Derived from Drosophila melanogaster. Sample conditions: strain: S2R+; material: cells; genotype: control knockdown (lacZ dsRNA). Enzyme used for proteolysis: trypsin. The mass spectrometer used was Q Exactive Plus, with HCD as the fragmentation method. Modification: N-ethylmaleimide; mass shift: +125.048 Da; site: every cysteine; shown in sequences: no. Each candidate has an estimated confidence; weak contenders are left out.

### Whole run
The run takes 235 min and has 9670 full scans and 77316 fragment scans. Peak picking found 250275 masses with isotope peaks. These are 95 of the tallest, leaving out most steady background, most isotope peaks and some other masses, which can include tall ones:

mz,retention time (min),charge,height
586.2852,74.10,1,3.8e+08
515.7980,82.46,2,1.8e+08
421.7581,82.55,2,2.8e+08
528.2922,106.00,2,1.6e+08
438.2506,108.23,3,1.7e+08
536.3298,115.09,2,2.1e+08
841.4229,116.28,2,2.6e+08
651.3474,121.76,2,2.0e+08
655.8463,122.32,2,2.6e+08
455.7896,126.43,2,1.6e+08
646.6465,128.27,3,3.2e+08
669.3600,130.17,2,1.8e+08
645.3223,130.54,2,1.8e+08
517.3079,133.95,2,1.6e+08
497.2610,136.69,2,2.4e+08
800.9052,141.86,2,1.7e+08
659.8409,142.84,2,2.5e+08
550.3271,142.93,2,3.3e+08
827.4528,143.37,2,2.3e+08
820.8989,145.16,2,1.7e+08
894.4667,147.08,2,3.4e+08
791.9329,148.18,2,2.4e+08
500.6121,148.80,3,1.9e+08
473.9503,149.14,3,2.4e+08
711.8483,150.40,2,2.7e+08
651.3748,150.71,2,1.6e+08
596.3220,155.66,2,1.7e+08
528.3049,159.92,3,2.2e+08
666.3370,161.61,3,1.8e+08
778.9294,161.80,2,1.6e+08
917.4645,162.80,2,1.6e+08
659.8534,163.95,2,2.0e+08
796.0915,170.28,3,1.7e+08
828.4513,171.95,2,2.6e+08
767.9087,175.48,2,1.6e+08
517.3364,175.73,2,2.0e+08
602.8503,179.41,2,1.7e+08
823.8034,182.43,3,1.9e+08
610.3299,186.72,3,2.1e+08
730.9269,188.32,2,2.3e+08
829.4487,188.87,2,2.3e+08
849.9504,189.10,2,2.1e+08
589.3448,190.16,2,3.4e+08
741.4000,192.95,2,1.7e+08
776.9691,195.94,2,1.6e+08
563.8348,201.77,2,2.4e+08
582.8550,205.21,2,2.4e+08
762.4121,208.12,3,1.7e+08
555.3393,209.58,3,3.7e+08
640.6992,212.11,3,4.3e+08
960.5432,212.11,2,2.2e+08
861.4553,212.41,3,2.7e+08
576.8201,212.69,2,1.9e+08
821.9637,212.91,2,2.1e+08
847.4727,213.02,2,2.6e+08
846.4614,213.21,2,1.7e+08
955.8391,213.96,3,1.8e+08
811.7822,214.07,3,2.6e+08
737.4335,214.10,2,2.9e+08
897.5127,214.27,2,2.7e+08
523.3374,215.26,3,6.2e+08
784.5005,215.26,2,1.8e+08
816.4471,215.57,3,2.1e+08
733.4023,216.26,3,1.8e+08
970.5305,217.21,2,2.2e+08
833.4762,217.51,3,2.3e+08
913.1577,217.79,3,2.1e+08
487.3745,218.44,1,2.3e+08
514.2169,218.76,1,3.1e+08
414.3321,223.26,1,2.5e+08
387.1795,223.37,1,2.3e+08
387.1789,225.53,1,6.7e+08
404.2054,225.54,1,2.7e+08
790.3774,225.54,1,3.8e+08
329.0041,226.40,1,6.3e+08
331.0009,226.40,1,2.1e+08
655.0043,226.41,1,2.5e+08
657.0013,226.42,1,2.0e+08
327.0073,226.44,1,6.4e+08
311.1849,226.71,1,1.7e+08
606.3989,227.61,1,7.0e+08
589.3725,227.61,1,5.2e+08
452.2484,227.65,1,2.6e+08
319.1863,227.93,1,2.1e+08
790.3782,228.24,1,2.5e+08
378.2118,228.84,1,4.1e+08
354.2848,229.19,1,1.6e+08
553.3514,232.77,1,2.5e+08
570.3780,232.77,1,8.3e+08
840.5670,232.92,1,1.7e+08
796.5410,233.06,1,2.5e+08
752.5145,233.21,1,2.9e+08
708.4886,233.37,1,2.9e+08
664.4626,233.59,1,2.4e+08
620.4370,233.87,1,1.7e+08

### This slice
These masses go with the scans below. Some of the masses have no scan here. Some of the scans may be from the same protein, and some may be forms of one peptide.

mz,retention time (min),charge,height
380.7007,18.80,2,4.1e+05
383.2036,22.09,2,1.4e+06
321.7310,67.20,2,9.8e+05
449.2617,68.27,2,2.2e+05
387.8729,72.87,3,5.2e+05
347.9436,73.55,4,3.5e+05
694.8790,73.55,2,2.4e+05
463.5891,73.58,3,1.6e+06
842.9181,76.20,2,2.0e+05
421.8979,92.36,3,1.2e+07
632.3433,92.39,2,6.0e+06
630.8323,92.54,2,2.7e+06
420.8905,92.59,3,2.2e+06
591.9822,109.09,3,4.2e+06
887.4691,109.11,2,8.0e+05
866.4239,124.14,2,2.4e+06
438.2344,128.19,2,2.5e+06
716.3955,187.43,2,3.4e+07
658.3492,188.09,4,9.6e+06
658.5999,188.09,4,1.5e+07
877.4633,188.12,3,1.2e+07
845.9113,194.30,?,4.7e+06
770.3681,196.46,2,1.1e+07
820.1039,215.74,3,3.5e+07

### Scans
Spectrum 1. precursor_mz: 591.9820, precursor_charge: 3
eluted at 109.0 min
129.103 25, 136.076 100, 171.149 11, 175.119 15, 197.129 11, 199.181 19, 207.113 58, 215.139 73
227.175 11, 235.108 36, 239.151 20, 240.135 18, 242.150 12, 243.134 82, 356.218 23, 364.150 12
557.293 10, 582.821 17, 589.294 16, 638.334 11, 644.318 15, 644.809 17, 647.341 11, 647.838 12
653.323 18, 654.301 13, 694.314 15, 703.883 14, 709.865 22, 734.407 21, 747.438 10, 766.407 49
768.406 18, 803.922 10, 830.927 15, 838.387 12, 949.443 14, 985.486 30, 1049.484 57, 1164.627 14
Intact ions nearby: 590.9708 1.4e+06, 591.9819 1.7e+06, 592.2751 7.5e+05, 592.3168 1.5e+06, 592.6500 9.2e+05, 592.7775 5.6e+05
Sequence: IELIQKPNPSGAGFM[Oxidation]R
Match probability: 99%
Alternative assignments: n/a
Source protein: Aldehyde oxidase 3, isoform A (AOX3, Q9VF51)
Fragment matches: 175.119 -> y1 | 654.301 -> y6 | 838.387 -> y8 | 1049.484 -> y10 | 589.294 -> y11++ | 653.323 -> y12++ | 709.865 -> y13++ | 766.407 -> y14++ | 830.927 -> y15++ | 243.134 -> b2 | 356.218 -> b3 | 985.486 -> y10-CH4SO | 557.293 -> y11-CH4SO++ | 644.318 -> y12-H2O++ | 644.809 -> y12-NH3++ | 734.407 -> y14-CH4SO++ | 215.139 -> a2 | 199.181 -> internal-LI-CO | 227.175 -> internal-LI | 242.150 -> internal-IQ

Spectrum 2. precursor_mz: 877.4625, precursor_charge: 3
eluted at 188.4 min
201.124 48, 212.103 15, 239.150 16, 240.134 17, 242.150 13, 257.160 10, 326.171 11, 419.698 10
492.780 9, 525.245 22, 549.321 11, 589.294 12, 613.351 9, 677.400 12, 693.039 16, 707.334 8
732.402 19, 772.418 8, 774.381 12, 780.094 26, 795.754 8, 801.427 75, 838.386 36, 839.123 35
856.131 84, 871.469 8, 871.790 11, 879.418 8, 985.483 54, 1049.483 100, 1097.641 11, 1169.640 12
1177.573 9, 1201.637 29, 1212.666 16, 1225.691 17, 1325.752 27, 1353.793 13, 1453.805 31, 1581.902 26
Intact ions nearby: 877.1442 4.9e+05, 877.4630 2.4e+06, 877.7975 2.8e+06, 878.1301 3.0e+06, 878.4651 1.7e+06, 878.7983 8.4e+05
Compared with scan 1, this peptide measures about 856.44 Da heavier. The peaks in common include scan 1's y8, y10 and y11++. Moved by the same mass: that scan's b3 to 1212.666 (b10 here).
Sequence: DIPIDFRIELIQKPNPSGAGFM[Oxidation]R
Match probability: 90%
Alternative assignments: n/a
Source protein: Aldehyde oxidase 3, isoform A (AOX3, Q9VF51)
Fragment matches: 838.386 -> y8 | 419.698 -> y8++ | 1049.483 -> y10 | 525.245 -> y10++ | 1177.573 -> y11 | 589.294 -> y11++ | 1201.637 -> y21++ | 801.427 -> y21+++ | 839.123 -> y22+++ | 326.171 -> b3 | 1212.666 -> b10 | 1325.752 -> b11 | 1453.805 -> b12 | 1581.902 -> b13 | 985.483 -> y10-CH4SO | 1169.640 -> y21-CH4SO++ | 201.124 -> a2 | 856.131 -> precursor-CH4SO+++ | 871.469 -> precursor-H2O+++ | 871.790 -> precursor-NH3+++ | 212.103 -> internal-PN | 242.150 -> internal-IQ | 257.160 -> internal-QK

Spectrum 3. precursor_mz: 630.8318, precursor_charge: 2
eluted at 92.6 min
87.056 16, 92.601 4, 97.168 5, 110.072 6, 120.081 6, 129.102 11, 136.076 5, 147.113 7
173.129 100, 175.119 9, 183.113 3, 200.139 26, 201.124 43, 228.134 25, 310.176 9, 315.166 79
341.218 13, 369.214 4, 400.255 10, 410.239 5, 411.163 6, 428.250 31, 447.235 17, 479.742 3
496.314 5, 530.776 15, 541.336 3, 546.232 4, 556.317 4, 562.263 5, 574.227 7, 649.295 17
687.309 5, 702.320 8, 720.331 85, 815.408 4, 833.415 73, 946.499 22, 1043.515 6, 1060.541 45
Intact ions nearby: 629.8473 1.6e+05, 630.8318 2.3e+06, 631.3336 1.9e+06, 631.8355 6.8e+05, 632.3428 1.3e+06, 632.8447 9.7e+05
Sequence: SINLIASDHYK
Match probability: 99%
Alternative assignments: n/a
Source protein: Aldehyde oxidase 3, isoform A (AOX3, Q9VF51)
Fragment matches: 147.113 -> y1 | 310.176 -> y2 | 447.235 -> y3 | 562.263 -> y4 | 649.295 -> y5 | 720.331 -> y6 | 833.415 -> y7 | 946.499 -> y8 | 1060.541 -> y9 | 530.776 -> y9++ | 201.124 -> b2 | 315.166 -> b3 | 428.250 -> b4 | 541.336 -> b5 | 129.102 -> y1-H2O | 702.320 -> y6-H2O | 815.408 -> y7-H2O | 1043.515 -> y9-NH3 | 183.113 -> b2-H2O | 410.239 -> b4-H2O | 173.129 -> a2 | 400.255 -> a4 | 200.139 -> internal-IN-CO | 228.134 -> internal-IN | 341.218 -> internal-INL | 411.163 -> internal-ASDH | 87.056 -> immonium N | 110.072 -> immonium H | 136.076 -> immonium Y

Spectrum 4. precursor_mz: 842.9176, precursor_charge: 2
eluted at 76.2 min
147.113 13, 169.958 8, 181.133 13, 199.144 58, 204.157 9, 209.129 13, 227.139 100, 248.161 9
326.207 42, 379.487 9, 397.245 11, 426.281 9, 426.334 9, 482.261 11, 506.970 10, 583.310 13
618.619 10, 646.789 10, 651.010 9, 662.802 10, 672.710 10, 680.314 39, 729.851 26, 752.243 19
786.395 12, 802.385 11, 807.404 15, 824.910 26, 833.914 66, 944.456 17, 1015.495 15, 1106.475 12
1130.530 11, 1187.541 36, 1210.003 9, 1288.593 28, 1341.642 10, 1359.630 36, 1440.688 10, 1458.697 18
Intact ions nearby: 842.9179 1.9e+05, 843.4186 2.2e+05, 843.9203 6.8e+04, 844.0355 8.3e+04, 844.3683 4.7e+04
Sequence: unidentified

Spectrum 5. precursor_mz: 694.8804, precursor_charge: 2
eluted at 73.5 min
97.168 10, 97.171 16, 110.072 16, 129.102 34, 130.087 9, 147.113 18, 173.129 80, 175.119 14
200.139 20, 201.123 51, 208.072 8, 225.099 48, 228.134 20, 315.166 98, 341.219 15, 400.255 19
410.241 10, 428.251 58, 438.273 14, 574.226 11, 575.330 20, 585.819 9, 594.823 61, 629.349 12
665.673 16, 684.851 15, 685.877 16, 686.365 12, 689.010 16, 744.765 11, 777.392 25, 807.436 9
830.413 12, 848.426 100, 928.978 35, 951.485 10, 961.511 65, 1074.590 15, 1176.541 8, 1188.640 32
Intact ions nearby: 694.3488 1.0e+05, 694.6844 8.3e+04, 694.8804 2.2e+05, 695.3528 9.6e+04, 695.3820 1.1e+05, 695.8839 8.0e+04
Relative to scan 3, this peptide measures about 128.10 Da heavier. Shared peaks include scan 3's b2, b3, b4 and y1. Moved by the same mass: scan 3's y2 to 438.273 (y3 here), y3 to 575.330 (y4 here), y5 to 777.392 (y6 here), y6 to 848.426 (y7 here), y7 to 961.511 (y8 here).
Sequence: SINLIASDHYKK
Match probability: 99%
Alternative assignments: n/a
Source protein: Aldehyde oxidase 3, isoform A (AOX3, Q9VF51)
Fragment matches: 147.113 -> y1 | 438.273 -> y3 | 575.330 -> y4 | 777.392 -> y6 | 848.426 -> y7 | 961.511 -> y8 | 1074.590 -> y9 | 1188.640 -> y10 | 594.823 -> y10++ | 201.123 -> b2 | 315.166 -> b3 | 428.251 -> b4 | 951.485 -> b9 | 129.102 -> y1-H2O | 130.087 -> y1-NH3 | 830.413 -> y7-H2O | 585.819 -> y10-H2O++ | 410.241 -> b4-H2O | 173.129 -> a2 | 400.255 -> a4 | 685.877 -> precursor-H2O++ | 686.365 -> precursor-NH3++ | 200.139 -> internal-IN-CO | 228.134 -> internal-IN | 341.219 -> internal-INL | 110.072 -> immonium H

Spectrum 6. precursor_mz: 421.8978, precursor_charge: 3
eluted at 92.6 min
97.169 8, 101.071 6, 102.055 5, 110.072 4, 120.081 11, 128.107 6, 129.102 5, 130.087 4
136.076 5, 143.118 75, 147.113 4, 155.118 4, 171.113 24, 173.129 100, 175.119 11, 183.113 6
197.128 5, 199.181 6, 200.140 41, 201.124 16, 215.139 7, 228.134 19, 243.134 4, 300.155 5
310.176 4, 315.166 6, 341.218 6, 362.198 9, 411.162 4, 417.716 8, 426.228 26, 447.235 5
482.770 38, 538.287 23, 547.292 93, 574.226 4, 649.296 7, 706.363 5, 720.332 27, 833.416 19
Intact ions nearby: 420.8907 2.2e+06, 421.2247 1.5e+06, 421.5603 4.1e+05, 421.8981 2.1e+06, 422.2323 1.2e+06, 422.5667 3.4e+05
Sequence: SINLIASDHYK via the M+3 peak
Match probability: 90%
Alternative assignments: GLEIQGTFSRR (confidence 5%)
The fragments do not clearly separate these candidates.
Source protein: Aldehyde oxidase 3, isoform A (AOX3, Q9VF51)
Fragment matches for the first candidate: 147.113 -> y1 | 310.176 -> y2 | 447.235 -> y3 | 649.296 -> y5 | 720.332 -> y6 | 833.416 -> y7 | 201.124 -> b2 | 315.166 -> b3 | 129.102 -> y1-H2O | 130.087 -> y1-NH3 | 183.113 -> b2-H2O | 173.129 -> a2 | 341.218 -> internal-INL | 411.162 -> internal-ASDH | 110.072 -> immonium H | 136.076 -> immonium Y

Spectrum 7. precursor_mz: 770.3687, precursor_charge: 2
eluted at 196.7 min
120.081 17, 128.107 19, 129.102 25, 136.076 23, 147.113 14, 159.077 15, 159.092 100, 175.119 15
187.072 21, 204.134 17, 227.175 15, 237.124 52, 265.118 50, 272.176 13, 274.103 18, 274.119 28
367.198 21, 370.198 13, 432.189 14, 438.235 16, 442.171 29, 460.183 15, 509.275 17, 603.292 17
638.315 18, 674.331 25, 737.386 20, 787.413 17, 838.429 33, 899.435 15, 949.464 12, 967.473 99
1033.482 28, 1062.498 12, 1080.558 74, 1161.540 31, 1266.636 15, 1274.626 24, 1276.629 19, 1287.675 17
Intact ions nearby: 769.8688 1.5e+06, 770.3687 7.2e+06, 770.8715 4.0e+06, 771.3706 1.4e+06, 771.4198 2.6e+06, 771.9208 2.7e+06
Sequence: DASWIETVEAAYGK
Match probability: 99%
Alternative assignments: n/a
Source protein: Aldehyde oxidase 3, isoform A (AOX3, Q9VF51)
Fragment matches: 147.113 -> y1 | 204.134 -> y2 | 367.198 -> y3 | 438.235 -> y4 | 509.275 -> y5 | 638.315 -> y6 | 737.386 -> y7 | 838.429 -> y8 | 967.473 -> y9 | 1080.558 -> y10 | 1266.636 -> y11 | 187.072 -> b2 | 274.103 -> b3 | 460.183 -> b4 | 129.102 -> y1-H2O | 949.464 -> y9-H2O | 442.171 -> b4-H2O | 159.077 -> a2 | 432.189 -> a4 | 274.119 -> internal-SW | 136.076 -> immonium Y | 159.092 -> immonium W

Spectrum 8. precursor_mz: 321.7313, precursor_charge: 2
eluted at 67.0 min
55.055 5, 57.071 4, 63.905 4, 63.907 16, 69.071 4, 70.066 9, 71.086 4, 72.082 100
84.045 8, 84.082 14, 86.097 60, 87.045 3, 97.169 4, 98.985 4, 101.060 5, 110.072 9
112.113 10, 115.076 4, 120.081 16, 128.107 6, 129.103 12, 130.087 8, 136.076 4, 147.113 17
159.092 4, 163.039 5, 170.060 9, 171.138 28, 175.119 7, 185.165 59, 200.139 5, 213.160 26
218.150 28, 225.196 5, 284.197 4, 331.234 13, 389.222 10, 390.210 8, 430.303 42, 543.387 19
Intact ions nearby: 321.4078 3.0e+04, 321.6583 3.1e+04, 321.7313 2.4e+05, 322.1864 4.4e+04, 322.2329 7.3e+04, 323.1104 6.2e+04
Sequence: no reliable match

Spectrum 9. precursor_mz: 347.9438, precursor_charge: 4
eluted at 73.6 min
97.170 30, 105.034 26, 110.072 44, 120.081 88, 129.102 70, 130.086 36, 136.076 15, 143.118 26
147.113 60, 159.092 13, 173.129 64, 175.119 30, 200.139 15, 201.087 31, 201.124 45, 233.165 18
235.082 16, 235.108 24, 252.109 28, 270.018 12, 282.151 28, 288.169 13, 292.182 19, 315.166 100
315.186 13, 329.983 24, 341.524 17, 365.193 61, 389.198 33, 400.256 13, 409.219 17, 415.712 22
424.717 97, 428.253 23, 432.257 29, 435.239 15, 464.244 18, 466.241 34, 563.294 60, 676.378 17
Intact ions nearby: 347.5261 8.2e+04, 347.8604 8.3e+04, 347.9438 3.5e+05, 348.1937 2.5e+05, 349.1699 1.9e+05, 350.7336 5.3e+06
The same neutral mass as scan 5, at another charge and at about the same time. Recurring here: scan 5's b2, b3, b4 and y1.
Sequence: SINLIASDHYKK
Match probability: 99%
Alternative assignments: n/a
Source protein: Aldehyde oxidase 3, isoform A (AOX3, Q9VF51)
Fragment matches: 147.113 -> y1 | 288.169 -> y4++ | 389.198 -> y6++ | 424.717 -> y7++ | 201.124 -> b2 | 315.166 -> b3 | 428.253 -> b4 | 129.102 -> y1-H2O | 130.086 -> y1-NH3 | 415.712 -> y7-H2O++ | 173.129 -> a2 | 400.256 -> a4 | 110.072 -> immonium H | 136.076 -> immonium Y

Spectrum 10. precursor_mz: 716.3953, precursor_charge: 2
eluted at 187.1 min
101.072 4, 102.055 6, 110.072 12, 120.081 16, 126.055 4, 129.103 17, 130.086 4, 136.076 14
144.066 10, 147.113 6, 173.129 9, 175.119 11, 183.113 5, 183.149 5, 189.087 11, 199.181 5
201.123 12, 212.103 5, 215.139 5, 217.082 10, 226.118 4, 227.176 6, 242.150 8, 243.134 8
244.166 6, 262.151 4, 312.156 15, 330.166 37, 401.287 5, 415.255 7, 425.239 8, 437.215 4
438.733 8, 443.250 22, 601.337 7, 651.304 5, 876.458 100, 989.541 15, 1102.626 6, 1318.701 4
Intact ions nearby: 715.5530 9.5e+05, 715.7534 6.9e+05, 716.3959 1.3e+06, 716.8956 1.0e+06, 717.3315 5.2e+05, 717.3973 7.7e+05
Sequence: ISELLPQFLESR
Match probability: 99%
Alternative assignments: n/a
Source protein: Aldehyde oxidase 3, isoform A (AOX3, Q9VF51)
Fragment matches: 175.119 -> y1 | 262.151 -> y2 | 876.458 -> y7 | 438.733 -> y7++ | 989.541 -> y8 | 1102.626 -> y9 | 1318.701 -> y11 | 201.123 -> b2 | 330.166 -> b3 | 443.250 -> b4 | 183.113 -> b2-H2O | 312.156 -> b3-H2O | 425.239 -> b4-H2O | 173.129 -> a2 | 415.255 -> a4 | 189.087 -> internal-SE-CO | 199.181 -> internal-LL-CO | 215.139 -> internal-EL-CO | 217.082 -> internal-SE | 226.118 -> internal-PQ | 227.176 -> internal-LL | 243.134 -> internal-EL | 101.072 -> immonium Q | 102.055 -> immonium E | 120.081 -> immonium F

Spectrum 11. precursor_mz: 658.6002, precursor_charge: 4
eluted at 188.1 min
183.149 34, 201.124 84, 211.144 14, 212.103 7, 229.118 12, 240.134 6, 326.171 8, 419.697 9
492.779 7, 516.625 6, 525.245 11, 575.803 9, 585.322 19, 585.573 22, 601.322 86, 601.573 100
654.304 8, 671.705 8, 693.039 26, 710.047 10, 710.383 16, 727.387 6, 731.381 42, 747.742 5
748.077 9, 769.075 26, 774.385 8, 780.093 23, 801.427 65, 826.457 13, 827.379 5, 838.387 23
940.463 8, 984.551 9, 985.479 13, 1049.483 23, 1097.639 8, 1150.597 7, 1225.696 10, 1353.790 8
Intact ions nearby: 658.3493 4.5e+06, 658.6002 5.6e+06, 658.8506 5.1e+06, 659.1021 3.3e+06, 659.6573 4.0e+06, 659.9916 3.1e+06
Sequence: DIPIDFRIELIQKPNPSGAGFM[Oxidation]R via the M+1 peak
Match probability: 90%
Alternative assignments: n/a
Source protein: Aldehyde oxidase 3, isoform A (AOX3, Q9VF51)
Fragment matches: 654.304 -> y6 | 838.387 -> y8 | 419.697 -> y8++ | 1049.483 -> y10 | 525.245 -> y10++ | 693.039 -> y18+++ | 731.381 -> y19+++ | 769.075 -> y20+++ | 801.427 -> y21+++ | 601.322 -> y21++++ | 229.118 -> b2 | 326.171 -> b3 | 774.385 -> y8-CH4SO | 985.479 -> y10-CH4SO | 201.124 -> a2 | 183.149 -> internal-IP-CO | 211.144 -> internal-IP | 212.103 -> internal-PN | 601.573 -> y21++++ iso1

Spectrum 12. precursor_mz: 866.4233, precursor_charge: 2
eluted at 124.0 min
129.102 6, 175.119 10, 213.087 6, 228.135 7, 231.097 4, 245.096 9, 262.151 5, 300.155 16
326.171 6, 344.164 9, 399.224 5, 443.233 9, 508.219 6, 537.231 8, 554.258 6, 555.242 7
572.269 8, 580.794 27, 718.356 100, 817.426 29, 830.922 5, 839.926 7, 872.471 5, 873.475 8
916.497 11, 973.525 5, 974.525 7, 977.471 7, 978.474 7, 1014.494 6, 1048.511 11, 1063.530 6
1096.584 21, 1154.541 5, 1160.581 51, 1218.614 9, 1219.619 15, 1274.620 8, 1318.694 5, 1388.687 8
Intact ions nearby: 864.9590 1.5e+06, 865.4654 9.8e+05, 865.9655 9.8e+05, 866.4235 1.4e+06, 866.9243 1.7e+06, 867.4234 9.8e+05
Sequence: not identified

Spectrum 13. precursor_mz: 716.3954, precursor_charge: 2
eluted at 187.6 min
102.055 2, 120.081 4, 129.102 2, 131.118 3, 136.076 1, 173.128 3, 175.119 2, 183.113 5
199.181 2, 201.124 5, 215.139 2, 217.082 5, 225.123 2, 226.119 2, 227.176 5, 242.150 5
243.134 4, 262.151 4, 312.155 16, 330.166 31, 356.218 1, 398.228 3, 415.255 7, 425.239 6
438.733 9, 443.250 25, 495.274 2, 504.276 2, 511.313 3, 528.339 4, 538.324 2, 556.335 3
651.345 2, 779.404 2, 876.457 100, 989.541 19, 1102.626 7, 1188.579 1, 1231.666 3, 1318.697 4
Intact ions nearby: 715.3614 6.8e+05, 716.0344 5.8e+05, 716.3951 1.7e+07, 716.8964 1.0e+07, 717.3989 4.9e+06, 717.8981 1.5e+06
The same precursor as scan 10 and at about the same time. Recurring here: that scan's b4, y1, y2, y7, y7++, y8, y9 and y11.
Sequence: ISELLPQFLESR
Match probability: 99%
Alternative assignments: n/a
Source protein: Aldehyde oxidase 3, isoform A (AOX3, Q9VF51)
Fragment matches: 175.119 -> y1 | 262.151 -> y2 | 504.276 -> y4 | 651.345 -> y5 | 779.404 -> y6 | 876.457 -> y7 | 438.733 -> y7++ | 989.541 -> y8 | 495.274 -> y8++ | 1102.626 -> y9 | 1231.666 -> y10 | 1318.697 -> y11 | 201.124 -> b2 | 330.166 -> b3 | 443.250 -> b4 | 556.335 -> b5 | 183.113 -> b2-H2O | 312.155 -> b3-H2O | 425.239 -> b4-H2O | 538.324 -> b5-H2O | 173.128 -> a2 | 415.255 -> a4 | 528.339 -> a5 | 199.181 -> internal-LL-CO | 215.139 -> internal-EL-CO | 217.082 -> internal-SE | 225.123 -> internal-EL-H2O | 226.119 -> internal-PQ | 227.176 -> internal-LL | 243.134 -> internal-EL | 356.218 -> internal-ELL | 102.055 -> immonium E | 120.081 -> immonium F

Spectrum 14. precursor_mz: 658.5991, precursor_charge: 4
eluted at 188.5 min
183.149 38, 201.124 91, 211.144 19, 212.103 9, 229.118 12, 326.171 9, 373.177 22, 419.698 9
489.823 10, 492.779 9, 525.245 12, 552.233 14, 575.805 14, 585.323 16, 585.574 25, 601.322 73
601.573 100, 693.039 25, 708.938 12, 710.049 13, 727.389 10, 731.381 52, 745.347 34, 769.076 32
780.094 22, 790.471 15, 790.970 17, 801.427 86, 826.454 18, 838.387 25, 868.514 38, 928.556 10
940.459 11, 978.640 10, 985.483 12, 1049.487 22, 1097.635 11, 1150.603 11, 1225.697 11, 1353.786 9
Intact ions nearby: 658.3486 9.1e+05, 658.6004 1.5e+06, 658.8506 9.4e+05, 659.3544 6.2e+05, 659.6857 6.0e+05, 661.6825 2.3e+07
Sequence: DIPIDFRIELIQKPNPSGAGFM[Oxidation]R via the M+1 peak
Match probability: 80%
Alternative assignments: n/a
Source protein: Aldehyde oxidase 3, isoform A (AOX3, Q9VF51), if the peptide is right
Fragment matches: 838.387 -> y8 | 419.698 -> y8++ | 1049.487 -> y10 | 525.245 -> y10++ | 693.039 -> y18+++ | 731.381 -> y19+++ | 769.076 -> y20+++ | 801.427 -> y21+++ | 601.322 -> y21++++ | 229.118 -> b2 | 326.171 -> b3 | 985.483 -> y10-CH4SO | 201.124 -> a2 | 601.573 -> y21++++ iso1

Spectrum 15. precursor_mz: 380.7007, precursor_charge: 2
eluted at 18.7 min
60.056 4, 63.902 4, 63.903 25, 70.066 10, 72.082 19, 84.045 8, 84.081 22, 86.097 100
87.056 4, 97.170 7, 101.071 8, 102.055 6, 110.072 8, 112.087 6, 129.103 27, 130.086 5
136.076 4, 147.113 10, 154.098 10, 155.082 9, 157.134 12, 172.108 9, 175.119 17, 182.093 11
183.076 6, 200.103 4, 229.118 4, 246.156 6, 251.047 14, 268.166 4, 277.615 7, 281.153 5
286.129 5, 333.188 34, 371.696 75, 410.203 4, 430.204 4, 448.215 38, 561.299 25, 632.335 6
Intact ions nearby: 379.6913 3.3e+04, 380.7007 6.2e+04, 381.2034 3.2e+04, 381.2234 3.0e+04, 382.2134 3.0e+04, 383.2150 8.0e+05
Sequence: QALDSAR
Match probability: 98%
Alternative assignments: n/a
Source protein: Aldehyde oxidase 3, isoform A (AOX3, Q9VF51)
Fragment matches: 175.119 -> y1 | 246.156 -> y2 | 333.188 -> y3 | 448.215 -> y4 | 561.299 -> y5 | 281.153 -> y5++ | 632.335 -> y6 | 200.103 -> b2 | 430.204 -> y4-H2O | 182.093 -> b2-H2O | 183.076 -> b2-NH3 | 410.203 -> b4-H2O | 101.071 -> a1 | 172.108 -> a2 | 371.696 -> precursor-H2O++ | 229.118 -> internal-LD | 84.045 -> immonium Q-NH3 | 86.097 -> immonium L/I | 112.087 -> immonium R-NH3

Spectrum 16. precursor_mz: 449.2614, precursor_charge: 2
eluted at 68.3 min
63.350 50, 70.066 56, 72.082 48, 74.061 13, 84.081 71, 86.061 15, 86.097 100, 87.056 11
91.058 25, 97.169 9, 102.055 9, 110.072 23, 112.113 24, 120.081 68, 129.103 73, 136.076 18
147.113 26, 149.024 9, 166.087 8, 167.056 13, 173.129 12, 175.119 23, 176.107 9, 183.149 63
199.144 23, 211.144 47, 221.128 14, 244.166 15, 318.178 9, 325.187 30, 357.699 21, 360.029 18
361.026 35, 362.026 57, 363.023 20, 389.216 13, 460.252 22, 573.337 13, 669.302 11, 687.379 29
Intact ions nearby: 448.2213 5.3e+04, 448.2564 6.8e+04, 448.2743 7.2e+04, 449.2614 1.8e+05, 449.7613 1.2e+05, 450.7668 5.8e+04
Sequence: [Delta:H(2)C(2)]-LANIAAGNK
Match probability: 85%
Alternative assignments: n/a
Source protein: Aldehyde oxidase 3, isoform A (AOX3, Q9VF51)
Fragment matches: 147.113 -> y1 | 318.178 -> y3 | 389.216 -> y4 | 460.252 -> y5 | 573.337 -> y6 | 687.379 -> y7 | 211.144 -> b2 | 325.187 -> b3 | 129.103 -> y1-H2O | 112.113 -> a1 | 183.149 -> a2 | 84.081 -> immonium K-NH3 | 86.097 -> immonium L/I | 87.056 -> immonium N

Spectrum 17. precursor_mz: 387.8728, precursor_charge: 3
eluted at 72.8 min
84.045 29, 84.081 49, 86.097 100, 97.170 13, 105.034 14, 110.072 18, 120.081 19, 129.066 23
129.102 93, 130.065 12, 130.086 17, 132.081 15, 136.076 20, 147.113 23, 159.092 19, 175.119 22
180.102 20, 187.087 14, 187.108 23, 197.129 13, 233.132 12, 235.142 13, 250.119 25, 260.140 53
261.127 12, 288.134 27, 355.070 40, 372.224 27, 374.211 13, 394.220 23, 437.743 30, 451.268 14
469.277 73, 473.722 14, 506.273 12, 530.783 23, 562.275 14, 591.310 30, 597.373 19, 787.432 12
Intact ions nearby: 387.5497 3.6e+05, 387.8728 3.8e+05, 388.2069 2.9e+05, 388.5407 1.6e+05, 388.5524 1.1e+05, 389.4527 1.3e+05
Sequence: TWNYKPPGAK
Match probability: 99%
Alternative assignments: n/a
Source protein: Aldehyde oxidase 3, isoform A (AOX3, Q9VF51)
Fragment matches: 147.113 -> y1 | 372.224 -> y4 | 469.277 -> y5 | 235.142 -> y5++ | 597.373 -> y6 | 437.743 -> y8++ | 530.783 -> y9++ | 288.134 -> b2 | 129.102 -> y1-H2O | 130.086 -> y1-NH3 | 260.140 -> a2 | 84.081 -> immonium K-NH3 | 136.076 -> immonium Y | 159.092 -> immonium W

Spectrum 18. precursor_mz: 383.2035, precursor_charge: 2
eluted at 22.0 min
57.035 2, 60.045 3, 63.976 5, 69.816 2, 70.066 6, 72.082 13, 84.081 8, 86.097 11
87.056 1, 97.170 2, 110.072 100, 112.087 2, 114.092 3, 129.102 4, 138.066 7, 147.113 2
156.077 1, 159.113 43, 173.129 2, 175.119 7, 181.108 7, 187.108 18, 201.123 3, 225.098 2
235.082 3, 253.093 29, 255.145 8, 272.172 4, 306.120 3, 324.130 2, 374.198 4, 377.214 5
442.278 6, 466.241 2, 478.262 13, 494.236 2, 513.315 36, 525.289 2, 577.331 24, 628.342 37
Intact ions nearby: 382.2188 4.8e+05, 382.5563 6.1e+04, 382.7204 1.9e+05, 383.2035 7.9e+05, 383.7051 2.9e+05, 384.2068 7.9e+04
Sequence: HDAGLPR
Match probability: 99%
Alternative assignments: n/a
Source protein: Aldehyde oxidase 3, isoform A (AOX3, Q9VF51)
Fragment matches: 175.119 -> y1 | 272.172 -> y2 | 442.278 -> y4 | 513.315 -> y5 | 628.342 -> y6 | 253.093 -> b2 | 324.130 -> b3 | 494.236 -> b5 | 255.145 -> y2-NH3 | 235.082 -> b2-H2O | 306.120 -> b3-H2O | 225.098 -> a2 | 466.241 -> a5 | 374.198 -> precursor-H2O++ | 70.066 -> immonium P | 86.097 -> immonium L/I | 110.072 -> immonium H | 112.087 -> immonium R-NH3

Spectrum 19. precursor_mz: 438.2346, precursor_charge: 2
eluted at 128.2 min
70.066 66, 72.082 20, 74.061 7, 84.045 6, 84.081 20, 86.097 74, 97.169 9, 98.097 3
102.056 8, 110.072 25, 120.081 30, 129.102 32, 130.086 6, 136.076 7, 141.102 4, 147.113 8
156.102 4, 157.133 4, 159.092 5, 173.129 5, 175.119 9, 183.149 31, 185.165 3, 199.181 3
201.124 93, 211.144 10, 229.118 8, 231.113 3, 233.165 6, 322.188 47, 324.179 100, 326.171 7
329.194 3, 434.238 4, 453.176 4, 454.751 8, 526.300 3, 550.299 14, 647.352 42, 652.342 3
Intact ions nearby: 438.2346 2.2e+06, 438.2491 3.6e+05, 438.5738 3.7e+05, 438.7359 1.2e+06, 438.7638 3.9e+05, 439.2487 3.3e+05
Sequence: DIPIDFR
Match probability: 75%
Alternative assignments: n/a
Source protein: Aldehyde oxidase 3, isoform A (AOX3, Q9VF51), if the peptide is right
Fragment matches: 175.119 -> y1 | 322.188 -> y2 | 550.299 -> y4 | 647.352 -> y5 | 324.179 -> y5++ | 229.118 -> b2 | 326.171 -> b3 | 201.124 -> a2 | 183.149 -> internal-IP-CO | 211.144 -> internal-IP | 70.066 -> immonium P | 86.097 -> immonium L/I | 120.081 -> immonium F

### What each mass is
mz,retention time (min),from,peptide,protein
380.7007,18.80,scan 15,QALDSAR,AOX3
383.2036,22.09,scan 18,HDAGLPR,AOX3
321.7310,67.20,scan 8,no label,-
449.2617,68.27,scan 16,[Delta:H(2)C(2)]-LANIAAGNK,AOX3
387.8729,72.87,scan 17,TWNYKPPGAK,AOX3
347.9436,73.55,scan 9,SINLIASDHYKK,AOX3
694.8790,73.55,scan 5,SINLIASDHYKK,AOX3
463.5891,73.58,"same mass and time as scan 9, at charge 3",SINLIASDHYKK,AOX3
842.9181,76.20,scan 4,no label,-
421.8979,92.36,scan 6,SINLIASDHYK via the M+3 peak,AOX3
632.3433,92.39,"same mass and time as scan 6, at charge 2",SINLIASDHYK via the M+3 peak,AOX3
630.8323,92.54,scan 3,SINLIASDHYK,AOX3
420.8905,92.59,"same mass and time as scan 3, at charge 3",SINLIASDHYK,AOX3
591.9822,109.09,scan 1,IELIQKPNPSGAGFM[Oxidation]R,AOX3
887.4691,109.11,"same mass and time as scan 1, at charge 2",IELIQKPNPSGAGFM[Oxidation]R,AOX3
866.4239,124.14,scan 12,no label,-
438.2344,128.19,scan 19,DIPIDFR (uncertain),"AOX3, if the peptide is right"
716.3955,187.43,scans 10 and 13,ISELLPQFLESR,AOX3
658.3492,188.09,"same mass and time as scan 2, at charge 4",DIPIDFRIELIQKPNPSGAGFM[Oxidation]R,AOX3
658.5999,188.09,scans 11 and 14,DIPIDFRIELIQKPNPSGAGFM[Oxidation]R via the M+1 peak,AOX3
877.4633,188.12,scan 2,DIPIDFRIELIQKPNPSGAGFM[Oxidation]R,AOX3
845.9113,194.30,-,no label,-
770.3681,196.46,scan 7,DASWIETVEAAYGK,AOX3
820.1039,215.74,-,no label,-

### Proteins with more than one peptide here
- Scans 1, 2, 3, 5, 6, 7, 9, 10, 11, 13, 15, 16, 17 and 18: 10 peptides of Aldehyde oxidase 3, isoform A (AOX3, Q9VF51). These scans cover residues 906-926, 1056-1081, 1160-1192 and 1213-1226 of its 1254 residues. Scans 14 and 19 may belong here too.